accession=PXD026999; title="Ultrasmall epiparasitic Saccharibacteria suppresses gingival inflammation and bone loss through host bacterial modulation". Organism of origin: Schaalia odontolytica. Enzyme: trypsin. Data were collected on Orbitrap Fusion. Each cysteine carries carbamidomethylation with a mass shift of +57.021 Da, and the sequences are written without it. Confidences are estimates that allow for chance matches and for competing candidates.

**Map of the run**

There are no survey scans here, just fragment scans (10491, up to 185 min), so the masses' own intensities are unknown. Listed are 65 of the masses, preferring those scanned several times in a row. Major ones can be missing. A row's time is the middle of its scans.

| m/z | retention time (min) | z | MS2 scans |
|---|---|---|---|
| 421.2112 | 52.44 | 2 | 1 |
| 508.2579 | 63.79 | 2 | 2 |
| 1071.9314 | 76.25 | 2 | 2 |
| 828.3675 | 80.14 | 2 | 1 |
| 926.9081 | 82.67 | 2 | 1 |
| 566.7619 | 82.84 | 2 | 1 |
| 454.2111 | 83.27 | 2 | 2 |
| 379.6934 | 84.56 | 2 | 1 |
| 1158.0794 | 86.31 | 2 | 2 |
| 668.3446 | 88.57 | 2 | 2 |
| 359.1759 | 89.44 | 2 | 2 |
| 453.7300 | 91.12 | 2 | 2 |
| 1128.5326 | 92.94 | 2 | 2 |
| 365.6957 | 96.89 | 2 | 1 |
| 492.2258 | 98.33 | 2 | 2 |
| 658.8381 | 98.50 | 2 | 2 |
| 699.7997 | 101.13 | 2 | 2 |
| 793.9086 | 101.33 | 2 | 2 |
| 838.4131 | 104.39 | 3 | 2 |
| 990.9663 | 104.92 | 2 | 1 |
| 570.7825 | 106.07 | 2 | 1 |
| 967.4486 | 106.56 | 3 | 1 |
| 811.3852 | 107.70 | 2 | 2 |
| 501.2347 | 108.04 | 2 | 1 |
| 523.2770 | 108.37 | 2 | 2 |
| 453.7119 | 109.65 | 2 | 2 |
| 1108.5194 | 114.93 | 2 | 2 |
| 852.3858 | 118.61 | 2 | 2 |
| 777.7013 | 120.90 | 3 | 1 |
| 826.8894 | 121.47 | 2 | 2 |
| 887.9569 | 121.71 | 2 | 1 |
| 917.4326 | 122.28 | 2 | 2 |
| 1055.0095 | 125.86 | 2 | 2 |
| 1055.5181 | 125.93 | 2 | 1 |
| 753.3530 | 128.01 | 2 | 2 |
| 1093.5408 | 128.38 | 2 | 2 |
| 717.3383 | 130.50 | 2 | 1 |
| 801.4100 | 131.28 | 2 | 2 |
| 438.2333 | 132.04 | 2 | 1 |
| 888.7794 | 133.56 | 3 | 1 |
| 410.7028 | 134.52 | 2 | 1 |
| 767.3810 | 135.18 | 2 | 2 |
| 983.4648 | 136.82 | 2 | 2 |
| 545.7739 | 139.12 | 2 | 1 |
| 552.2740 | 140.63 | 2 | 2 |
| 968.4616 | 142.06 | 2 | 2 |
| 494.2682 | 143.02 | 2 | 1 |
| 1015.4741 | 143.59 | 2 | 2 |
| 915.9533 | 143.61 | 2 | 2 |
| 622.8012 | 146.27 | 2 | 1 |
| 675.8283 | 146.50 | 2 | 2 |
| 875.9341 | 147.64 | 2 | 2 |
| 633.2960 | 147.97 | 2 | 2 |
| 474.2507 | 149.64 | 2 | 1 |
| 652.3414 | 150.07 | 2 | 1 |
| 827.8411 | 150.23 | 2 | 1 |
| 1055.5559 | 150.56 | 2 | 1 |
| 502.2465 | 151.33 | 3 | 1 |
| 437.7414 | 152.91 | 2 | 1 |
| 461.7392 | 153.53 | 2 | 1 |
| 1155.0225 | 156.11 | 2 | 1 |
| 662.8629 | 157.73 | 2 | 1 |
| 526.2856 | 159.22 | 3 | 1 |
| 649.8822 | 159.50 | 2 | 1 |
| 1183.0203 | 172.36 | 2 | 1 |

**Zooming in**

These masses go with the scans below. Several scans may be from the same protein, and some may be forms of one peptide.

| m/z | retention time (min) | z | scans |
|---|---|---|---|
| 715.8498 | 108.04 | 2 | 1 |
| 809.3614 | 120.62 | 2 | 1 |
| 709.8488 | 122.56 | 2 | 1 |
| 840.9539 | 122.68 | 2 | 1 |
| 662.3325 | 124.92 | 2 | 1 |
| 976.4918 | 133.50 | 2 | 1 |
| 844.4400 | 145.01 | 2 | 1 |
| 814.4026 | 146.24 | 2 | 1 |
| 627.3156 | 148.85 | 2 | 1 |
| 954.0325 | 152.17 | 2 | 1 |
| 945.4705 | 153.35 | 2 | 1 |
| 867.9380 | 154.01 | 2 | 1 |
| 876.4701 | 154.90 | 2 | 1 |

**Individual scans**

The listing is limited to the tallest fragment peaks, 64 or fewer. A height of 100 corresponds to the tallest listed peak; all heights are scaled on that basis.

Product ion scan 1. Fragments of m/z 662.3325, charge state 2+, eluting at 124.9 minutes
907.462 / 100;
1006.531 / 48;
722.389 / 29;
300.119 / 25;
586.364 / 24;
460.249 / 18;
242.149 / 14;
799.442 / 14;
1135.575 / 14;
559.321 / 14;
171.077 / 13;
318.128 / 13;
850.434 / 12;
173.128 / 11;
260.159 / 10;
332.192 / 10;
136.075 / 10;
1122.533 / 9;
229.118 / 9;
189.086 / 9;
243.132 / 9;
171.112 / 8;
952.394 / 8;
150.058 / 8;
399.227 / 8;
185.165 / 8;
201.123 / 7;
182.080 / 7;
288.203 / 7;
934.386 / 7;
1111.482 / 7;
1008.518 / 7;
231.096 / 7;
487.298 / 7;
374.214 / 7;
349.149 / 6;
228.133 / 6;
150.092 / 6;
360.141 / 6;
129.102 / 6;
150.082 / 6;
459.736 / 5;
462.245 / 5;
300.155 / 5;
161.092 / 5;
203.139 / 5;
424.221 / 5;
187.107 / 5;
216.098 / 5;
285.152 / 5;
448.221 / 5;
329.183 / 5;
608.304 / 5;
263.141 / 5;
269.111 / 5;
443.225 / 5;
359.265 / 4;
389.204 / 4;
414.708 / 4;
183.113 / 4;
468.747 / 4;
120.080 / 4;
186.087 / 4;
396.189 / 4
Peaks accounted for: 332.192 = y3, 460.249 = y4, 559.321 = y5, 722.389 = y6, 850.434 = y7, 907.462 = y8, 1006.531 = y9, 1135.575 = y10, 189.086 = b2, 318.128 = b3, 129.102 = y1-18, 443.225 = y4-17, 171.077 = b2-18, 300.119 = b3-18, 161.092 = a2, 186.087 = GQ internal, 201.123 = EV-28 internal, 228.133 = VQ internal, 229.118 = EV internal, 231.096 = TE internal, 349.149 = GQY internal, 448.221 = VGQY internal, 136.075 = imm. Y
Rank 1: STEVGQYVQANK
P(correct): 0.99

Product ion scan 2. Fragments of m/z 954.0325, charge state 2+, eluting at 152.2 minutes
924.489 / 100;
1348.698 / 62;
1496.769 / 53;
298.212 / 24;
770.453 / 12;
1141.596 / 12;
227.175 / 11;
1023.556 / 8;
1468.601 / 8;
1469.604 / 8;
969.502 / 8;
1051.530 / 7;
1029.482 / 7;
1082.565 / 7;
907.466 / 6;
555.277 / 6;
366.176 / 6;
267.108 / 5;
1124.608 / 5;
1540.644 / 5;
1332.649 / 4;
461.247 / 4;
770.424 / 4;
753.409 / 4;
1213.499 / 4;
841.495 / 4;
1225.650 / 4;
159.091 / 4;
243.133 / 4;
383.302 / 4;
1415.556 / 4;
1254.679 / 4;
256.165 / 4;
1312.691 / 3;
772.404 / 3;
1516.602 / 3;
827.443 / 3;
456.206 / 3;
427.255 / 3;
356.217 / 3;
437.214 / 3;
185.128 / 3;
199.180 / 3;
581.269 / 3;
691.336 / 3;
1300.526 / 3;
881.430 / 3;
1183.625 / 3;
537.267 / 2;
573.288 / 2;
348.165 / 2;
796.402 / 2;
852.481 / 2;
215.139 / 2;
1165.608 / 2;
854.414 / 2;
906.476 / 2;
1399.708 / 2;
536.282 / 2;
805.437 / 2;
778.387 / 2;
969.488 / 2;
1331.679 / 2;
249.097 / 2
Peaks accounted for: 770.424 = y7, 827.443 = y8, 924.489 = y9, 1023.556 = y10, 1124.608 = y11, 1225.650 = y12, 1312.691 = y13, 1399.708 = y14, 1496.769 = y15, 805.437 = y16^2+, 227.175 = b2, 298.212 = b3, 907.466 = y9-17, 199.180 = a2, 185.128 = LA internal, 437.214 = PGPGQ internal, 536.282 = PGPGQV internal, 573.288 = PSSTTV internal
Rank 1: LLALPSSTTVPGPGQVQNK
P(correct): 0.99

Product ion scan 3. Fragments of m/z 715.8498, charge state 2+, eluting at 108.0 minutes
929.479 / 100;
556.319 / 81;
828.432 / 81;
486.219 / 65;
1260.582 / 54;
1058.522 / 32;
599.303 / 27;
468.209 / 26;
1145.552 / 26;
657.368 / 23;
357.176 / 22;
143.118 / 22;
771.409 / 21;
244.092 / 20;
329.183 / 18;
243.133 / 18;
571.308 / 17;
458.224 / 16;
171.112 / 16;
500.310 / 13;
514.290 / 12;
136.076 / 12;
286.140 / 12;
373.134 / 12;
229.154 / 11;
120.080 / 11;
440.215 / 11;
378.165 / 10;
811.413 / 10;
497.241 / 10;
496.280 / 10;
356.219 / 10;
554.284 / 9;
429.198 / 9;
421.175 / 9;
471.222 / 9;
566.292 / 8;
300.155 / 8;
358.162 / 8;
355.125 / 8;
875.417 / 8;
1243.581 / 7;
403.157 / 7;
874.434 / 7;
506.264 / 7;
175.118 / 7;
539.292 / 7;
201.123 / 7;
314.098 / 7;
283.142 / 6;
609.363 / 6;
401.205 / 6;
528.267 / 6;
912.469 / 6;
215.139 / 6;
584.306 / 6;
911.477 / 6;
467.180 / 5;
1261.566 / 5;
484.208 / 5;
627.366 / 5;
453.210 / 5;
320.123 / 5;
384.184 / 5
Peaks accounted for: 175.118 = y1, 556.319 = y5, 657.368 = y6, 771.409 = y7, 828.432 = y8, 929.479 = y9, 1058.522 = y10, 1145.552 = y11, 1260.582 = y12, 171.112 = b2, 286.140 = b3, 539.292 = y5-17, 484.208 = b5-18, 143.118 = a2, 283.142 = PGQ internal, 384.184 = TPGQ internal
Rank 1: AVDSETGNTPGQVR
P(correct): 0.99

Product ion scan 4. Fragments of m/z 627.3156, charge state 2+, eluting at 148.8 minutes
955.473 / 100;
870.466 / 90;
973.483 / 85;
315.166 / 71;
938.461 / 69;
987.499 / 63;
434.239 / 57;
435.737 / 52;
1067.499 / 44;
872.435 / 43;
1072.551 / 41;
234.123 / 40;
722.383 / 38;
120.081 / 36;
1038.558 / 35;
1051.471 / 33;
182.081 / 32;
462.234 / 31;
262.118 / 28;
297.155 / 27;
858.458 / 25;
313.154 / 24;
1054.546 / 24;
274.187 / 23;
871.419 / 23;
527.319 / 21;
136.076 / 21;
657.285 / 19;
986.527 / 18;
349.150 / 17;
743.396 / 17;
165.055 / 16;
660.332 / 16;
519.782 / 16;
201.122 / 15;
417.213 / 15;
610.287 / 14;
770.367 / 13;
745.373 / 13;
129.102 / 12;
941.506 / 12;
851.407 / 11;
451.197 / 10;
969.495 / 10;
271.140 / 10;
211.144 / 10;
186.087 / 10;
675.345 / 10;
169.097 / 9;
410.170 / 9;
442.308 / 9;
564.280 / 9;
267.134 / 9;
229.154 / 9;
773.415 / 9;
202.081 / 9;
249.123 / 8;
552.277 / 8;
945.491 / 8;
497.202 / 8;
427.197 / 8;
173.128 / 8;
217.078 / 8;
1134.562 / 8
Peaks accounted for: 182.081 = y1, 527.319 = b5, 743.396 = b7, 872.435 = b8, 973.483 = b9, 1072.551 = b10, 169.097 = b2-17, 955.473 = b9-18, 1054.546 = b10-18, 945.491 = a9, 136.076 = imm. Y
Rank 1: KGDLISEETVY
P(correct): 0.99

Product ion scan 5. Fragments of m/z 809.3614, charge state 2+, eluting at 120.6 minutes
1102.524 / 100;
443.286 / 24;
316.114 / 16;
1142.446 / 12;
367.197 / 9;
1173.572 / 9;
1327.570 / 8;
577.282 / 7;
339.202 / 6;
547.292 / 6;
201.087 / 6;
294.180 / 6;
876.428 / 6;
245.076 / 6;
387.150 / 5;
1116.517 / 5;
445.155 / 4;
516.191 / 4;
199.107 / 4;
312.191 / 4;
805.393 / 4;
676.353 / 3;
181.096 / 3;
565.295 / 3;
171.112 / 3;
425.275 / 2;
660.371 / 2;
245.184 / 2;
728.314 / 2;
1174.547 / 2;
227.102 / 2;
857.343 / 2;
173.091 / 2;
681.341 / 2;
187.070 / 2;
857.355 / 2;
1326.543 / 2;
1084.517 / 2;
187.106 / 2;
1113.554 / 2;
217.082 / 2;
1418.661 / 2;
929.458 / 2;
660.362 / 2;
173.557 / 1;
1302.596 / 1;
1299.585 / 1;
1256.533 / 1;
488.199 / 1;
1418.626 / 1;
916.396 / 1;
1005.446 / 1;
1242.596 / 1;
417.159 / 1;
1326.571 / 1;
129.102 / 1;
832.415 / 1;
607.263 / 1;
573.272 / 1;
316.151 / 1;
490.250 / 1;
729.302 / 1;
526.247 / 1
Peaks accounted for: 490.250 = y4, 577.282 = y5, 676.353 = y6, 805.393 = y7, 876.428 = y8, 1102.524 = y10, 1173.572 = y11, 1302.596 = y12, 201.087 = b2, 316.114 = b3, 445.155 = b4, 516.191 = b5, 129.102 = y1-18, 1084.517 = y10-18, 173.091 = a2, 417.159 = a4, 488.199 = a5, 187.106 = VS internal, 199.107 = PE-28 internal, 217.082 = ED-28 internal, 227.102 = PE internal, 245.076 = ED internal, 316.151 = EVS internal, 526.247 = PEAEV internal
Rank 1: AEDEAPEAEVSDEVK
P(correct): 0.99

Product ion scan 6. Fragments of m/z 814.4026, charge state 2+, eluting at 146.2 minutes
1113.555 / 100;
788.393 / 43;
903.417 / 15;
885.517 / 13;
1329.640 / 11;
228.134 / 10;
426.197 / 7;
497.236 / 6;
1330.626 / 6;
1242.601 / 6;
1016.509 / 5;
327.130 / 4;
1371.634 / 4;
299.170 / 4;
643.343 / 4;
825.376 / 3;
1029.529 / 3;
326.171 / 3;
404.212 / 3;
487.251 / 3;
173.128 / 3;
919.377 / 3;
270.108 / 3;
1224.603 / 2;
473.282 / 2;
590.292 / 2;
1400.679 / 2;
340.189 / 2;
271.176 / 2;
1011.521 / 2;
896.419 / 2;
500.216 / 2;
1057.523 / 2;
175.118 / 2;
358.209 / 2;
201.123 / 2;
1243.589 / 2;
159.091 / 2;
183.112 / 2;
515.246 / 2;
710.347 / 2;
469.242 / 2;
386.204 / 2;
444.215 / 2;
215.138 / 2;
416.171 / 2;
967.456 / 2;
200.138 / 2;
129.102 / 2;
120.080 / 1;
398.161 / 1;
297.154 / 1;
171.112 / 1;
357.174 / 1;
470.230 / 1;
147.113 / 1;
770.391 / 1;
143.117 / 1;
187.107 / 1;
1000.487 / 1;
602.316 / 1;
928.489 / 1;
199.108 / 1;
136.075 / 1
Peaks accounted for: 147.113 = y1, 404.212 = y4, 590.292 = y5, 788.393 = y7, 903.417 = y8, 1016.509 = y9, 1113.555 = y10, 1242.601 = y11, 1329.640 = y12, 1400.679 = y13, 228.134 = b3, 299.170 = b4, 386.204 = b5, 515.246 = b6, 129.102 = y1-18, 201.123 = y2-17, 271.176 = y3-18, 770.391 = y7-18, 497.236 = b6-18, 200.138 = a3, 358.209 = a5, 487.251 = a6, 143.117 = VA-28 internal, 171.112 = VA internal, 199.108 = PT internal, 326.171 = PID internal, 340.189 = EPI internal, 500.216 = DPTW internal, 710.347 = PIDPTW internal, 159.091 = imm. W
Rank 1: AGVASEPIDPTWDAAK
P(correct): 0.99

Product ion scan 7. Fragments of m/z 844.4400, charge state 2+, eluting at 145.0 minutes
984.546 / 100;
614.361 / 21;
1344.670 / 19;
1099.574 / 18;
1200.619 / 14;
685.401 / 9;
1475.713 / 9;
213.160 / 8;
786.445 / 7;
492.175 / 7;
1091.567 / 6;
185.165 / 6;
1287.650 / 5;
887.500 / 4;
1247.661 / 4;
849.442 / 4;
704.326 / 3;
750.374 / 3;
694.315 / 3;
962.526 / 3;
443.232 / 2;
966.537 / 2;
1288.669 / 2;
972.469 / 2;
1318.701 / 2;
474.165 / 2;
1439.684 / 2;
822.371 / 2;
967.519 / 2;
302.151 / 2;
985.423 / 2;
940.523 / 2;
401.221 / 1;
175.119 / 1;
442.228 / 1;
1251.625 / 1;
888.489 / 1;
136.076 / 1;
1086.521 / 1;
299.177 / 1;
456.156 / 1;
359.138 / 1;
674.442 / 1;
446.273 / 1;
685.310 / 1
Peaks accounted for: 175.119 = y1, 446.273 = y4, 614.361 = y6, 685.401 = y7, 786.445 = y8, 887.500 = y9, 984.546 = y10, 1099.574 = y11, 1200.619 = y12, 1287.650 = y13, 1344.670 = y14, 1475.713 = y15, 213.160 = b2, 401.221 = b4, 704.326 = b7, 966.537 = y10-18, 967.519 = y10-17, 185.165 = a2, 302.151 = LMG internal
Rank 1: VLMGSTDPTTAPAGTIR
P(correct): 0.99

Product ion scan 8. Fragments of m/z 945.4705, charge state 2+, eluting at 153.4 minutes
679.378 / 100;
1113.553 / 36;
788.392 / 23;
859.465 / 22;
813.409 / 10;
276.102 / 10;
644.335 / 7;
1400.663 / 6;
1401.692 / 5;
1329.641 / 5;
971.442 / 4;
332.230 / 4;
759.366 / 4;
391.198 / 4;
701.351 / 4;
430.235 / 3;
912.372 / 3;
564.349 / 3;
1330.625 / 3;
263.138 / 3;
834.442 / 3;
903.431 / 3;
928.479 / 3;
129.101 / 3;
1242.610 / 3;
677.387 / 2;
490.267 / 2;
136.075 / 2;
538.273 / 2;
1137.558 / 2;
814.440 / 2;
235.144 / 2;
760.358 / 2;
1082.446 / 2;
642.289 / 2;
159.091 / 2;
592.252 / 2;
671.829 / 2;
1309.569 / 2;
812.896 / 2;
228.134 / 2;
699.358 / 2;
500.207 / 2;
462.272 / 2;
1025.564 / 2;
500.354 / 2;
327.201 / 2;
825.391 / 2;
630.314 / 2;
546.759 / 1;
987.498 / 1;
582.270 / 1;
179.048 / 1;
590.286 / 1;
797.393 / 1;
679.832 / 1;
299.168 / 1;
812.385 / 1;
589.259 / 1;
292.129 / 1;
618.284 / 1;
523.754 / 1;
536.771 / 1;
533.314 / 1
Relative to scan 6, this peptide measures about 262.14 Da heavier. Recurring here: scan 6's y5, y7, y8, y10, y11, y12 and y13. Moved by the same mass: that scan's b3 to 490.267 (b5 here).
Peaks accounted for: 590.286 = y5, 788.392 = y7, 903.431 = y8, 1113.553 = y10, 1242.610 = y11, 1329.641 = y12, 1400.663 = y13, 263.138 = b2, 391.198 = b4, 490.267 = b5, 987.498 = b10, 129.101 = y1-18, 630.314 = b7-18, 759.366 = b8-18, 235.144 = a2, 462.272 = a5, 228.134 = AGV internal, 292.129 = YAG internal, 299.168 = AGVA internal, 642.289 = PTWDAA internal, 136.075 = imm. Y, 159.091 = imm. W
Rank 1: VYAGVASEPIDPTWDAAK
P(correct): 0.99

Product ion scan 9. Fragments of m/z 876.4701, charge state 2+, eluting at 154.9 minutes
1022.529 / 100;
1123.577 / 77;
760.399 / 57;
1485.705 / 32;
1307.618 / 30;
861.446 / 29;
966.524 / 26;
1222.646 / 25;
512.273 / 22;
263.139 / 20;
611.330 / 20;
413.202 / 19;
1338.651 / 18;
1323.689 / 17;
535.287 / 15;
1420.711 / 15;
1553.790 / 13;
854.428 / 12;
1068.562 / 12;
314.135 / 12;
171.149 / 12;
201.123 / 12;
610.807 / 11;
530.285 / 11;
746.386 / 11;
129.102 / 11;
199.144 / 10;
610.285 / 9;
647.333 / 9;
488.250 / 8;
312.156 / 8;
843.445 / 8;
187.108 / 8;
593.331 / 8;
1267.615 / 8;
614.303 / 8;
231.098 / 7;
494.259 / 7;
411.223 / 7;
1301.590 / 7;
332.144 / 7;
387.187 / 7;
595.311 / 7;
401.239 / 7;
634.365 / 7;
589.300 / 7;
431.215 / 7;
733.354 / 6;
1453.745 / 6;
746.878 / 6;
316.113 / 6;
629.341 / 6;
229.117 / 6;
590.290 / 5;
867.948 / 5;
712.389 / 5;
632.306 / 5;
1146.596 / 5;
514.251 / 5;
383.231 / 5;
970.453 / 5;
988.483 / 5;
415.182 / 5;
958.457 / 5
Peaks accounted for: 530.285 = y5, 187.108 = b2, 401.239 = b4, 1222.646 = b12, 647.333 = b13^2+, 746.386 = b15^2+, 512.273 = y5-18, 632.306 = y12-17^2+, 383.231 = b4-18, 867.948 = p-17^2+
Rank 1: SVLTAFGDKVGFAPTLE
P(correct): 0.40

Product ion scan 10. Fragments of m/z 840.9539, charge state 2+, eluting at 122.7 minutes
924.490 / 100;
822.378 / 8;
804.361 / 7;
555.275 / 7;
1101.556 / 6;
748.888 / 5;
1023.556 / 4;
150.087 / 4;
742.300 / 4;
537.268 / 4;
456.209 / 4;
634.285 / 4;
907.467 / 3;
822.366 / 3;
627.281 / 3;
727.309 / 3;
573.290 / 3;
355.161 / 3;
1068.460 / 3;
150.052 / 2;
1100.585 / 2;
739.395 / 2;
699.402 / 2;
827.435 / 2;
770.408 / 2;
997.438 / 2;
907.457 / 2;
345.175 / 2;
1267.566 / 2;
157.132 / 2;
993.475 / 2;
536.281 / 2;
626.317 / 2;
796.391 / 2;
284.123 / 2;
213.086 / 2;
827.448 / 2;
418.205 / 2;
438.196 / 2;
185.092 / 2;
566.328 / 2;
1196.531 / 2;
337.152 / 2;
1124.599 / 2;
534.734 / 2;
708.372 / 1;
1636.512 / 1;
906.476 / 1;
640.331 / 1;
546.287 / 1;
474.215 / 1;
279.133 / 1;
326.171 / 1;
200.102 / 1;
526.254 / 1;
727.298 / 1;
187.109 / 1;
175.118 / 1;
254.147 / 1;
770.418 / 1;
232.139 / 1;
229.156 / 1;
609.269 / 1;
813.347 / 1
Compared with scan 2, this peptide measures about 226.16 Da lighter. The peaks in common include that scan's y7, y8, y9, y10 and y11.
Peaks accounted for: 770.418 = y7, 827.435 = y8, 924.490 = y9, 1023.556 = y10, 1124.599 = y11, 748.888 = y15^2+, 907.467 = y9-17, 640.331 = b7-18, 739.395 = b8-18, 157.132 = a2, 185.092 = PS internal, 474.215 = PSSTT internal, 536.281 = PGPGQV internal, 573.290 = PSSTTV internal
Rank 1: ALPSSTTVPGPGQVQNK
P(correct): 0.90

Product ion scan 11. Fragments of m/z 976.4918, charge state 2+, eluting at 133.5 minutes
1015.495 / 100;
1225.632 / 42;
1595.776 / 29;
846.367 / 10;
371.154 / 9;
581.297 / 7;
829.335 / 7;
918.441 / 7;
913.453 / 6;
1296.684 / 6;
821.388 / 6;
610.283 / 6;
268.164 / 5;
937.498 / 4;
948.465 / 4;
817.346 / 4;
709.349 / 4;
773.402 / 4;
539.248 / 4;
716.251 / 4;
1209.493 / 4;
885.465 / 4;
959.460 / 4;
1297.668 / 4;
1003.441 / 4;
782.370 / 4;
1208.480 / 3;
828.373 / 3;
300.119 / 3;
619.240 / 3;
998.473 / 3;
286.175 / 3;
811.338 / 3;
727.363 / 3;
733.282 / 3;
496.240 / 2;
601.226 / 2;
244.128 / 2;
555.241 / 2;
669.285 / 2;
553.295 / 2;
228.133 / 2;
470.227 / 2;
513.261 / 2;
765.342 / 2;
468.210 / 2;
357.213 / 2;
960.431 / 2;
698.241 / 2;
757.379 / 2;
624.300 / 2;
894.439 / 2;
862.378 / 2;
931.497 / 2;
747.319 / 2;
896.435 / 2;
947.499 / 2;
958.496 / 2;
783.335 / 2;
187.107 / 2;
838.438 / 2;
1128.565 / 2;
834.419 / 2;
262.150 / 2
Peaks accounted for: 262.150 = y2, 821.388 = y7, 918.441 = y8, 1015.495 = y9, 1128.565 = y10, 1225.632 = y11, 1595.776 = y15, 187.107 = b2, 286.175 = b3, 357.213 = b4, 727.363 = b8, 937.498 = b10, 998.473 = y9-17, 268.164 = b3-18, 709.349 = b8-18, 300.119 = PSD internal, 371.154 = APSD internal, 468.210 = PSDAP internal
Rank 1: VSVAPSDAPLPPPGQYNSR
P(correct): 0.90

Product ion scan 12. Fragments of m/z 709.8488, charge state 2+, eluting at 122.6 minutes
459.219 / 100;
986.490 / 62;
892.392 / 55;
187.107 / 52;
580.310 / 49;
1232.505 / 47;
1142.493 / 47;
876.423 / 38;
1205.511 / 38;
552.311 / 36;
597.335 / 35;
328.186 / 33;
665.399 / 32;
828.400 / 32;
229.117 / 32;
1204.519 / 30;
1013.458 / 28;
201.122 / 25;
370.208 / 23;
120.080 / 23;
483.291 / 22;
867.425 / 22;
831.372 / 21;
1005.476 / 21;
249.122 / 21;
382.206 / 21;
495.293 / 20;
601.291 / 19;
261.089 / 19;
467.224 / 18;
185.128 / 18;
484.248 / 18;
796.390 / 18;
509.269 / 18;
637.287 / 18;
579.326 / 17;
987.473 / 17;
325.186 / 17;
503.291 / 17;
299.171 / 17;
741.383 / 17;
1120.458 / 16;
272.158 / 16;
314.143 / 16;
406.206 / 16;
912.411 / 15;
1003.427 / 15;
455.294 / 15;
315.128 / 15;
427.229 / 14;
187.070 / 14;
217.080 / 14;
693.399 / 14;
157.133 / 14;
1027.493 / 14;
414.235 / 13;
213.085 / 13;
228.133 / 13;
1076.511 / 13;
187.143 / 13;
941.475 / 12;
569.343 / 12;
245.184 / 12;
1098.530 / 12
Peaks accounted for: 892.392 = y8, 1005.476 = y9, 1076.511 = y10, 414.235 = b4, 828.400 = y8-64, 941.475 = y9-64, 987.473 = y9-18, 325.186 = b3-18, 187.143 = a2
Rank 1: LTQAINDAAQAM(+15.99)R
P(correct): 0.30

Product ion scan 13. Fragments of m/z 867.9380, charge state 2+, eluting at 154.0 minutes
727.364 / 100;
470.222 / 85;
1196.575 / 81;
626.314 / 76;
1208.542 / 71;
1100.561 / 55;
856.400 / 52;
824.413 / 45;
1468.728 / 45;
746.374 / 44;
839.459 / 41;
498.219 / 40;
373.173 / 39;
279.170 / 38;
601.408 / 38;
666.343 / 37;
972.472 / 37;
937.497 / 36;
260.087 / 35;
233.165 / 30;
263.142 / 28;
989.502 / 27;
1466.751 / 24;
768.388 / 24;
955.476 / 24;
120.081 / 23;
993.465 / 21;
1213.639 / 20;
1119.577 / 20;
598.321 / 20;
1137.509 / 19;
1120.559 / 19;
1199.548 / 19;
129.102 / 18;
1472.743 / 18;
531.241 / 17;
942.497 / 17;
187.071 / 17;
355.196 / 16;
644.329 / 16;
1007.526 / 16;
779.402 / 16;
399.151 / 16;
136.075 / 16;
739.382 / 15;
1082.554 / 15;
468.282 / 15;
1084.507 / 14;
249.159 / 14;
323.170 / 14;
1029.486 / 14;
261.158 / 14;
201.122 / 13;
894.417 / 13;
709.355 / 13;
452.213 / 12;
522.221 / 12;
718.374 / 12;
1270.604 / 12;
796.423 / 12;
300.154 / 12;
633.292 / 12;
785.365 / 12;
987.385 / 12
Peaks accounted for: 263.142 = y2, 522.221 = y5, 989.502 = y10, 746.374 = b7, 942.497 = b9, 1100.561 = b11, 1213.639 = b12, 1472.743 = b15, 1082.554 = b11-18, 249.159 = a2, 718.374 = a7, 136.075 = imm. Y
Rank 1: IYPGSVEPVSAISGDLM
P(correct): 0.75

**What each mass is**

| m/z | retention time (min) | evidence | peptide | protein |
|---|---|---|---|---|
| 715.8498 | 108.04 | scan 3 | AVDSETGNTPGQVR | UPF0182 protein FOC40_04355 (A0A857ACI0) |
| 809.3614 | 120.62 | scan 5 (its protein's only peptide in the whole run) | AEDEAPEAEVSDEVK | mscL (rests on one peptide) |
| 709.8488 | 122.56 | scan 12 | LTQAINDAAQAM(+15.99)R (only a guess) | UPF0182 protein FOC40_04355 (A0A857ACI0), if the peptide is right |
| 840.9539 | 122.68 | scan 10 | ALPSSTTVPGPGQVQNK | UPF0182 protein FOC40_04355 (A0A857ACI0) |
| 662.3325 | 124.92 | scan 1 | STEVGQYVQANK | UPF0182 protein FOC40_04355 (A0A857ACI0) |
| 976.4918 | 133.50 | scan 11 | VSVAPSDAPLPPPGQYNSR | THAP4-like heme-binding domain-containing protein (A0A0V8RZS4) |
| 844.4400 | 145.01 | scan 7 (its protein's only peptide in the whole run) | VLMGSTDPTTAPAGTIR | ndkA (rests on one peptide) |
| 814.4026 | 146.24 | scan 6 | AGVASEPIDPTWDAAK | THAP4-like heme-binding domain-containing protein (A0A0V8RZS4) |
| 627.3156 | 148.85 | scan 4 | KGDLISEETVY | THAP4-like heme-binding domain-containing protein (A0A0V8RZS4) |
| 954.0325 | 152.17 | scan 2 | LLALPSSTTVPGPGQVQNK | UPF0182 protein FOC40_04355 (A0A857ACI0) |
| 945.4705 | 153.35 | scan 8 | VYAGVASEPIDPTWDAAK | THAP4-like heme-binding domain-containing protein (A0A0V8RZS4) |
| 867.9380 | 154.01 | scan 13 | IYPGSVEPVSAISGDLM (uncertain) | UPF0182 protein FOC40_04355 (A0A857ACI0), if the peptide is right |
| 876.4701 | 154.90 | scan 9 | SVLTAFGDKVGFAPTLE (only a guess) | UPF0182 protein FOC40_04355 (A0A857ACI0), if the peptide is right |

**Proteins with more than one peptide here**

- Scans 1, 2, 3 and 10: 4 peptides of UPF0182 protein FOC40_04355 (FOC40_04355, A0A857ACI0). These scans cover residues 608-619, 783-796 and 804-822 of its 1010 residues. Scans 9, 12 and 13 may belong here too.
- Scans 4, 6, 8 and 11: 4 peptides of THAP4-like heme-binding domain-containing protein (APY09_03935, A0A0V8RZS4). These scans cover residues 64-81 and 88-117 of its 220 residues.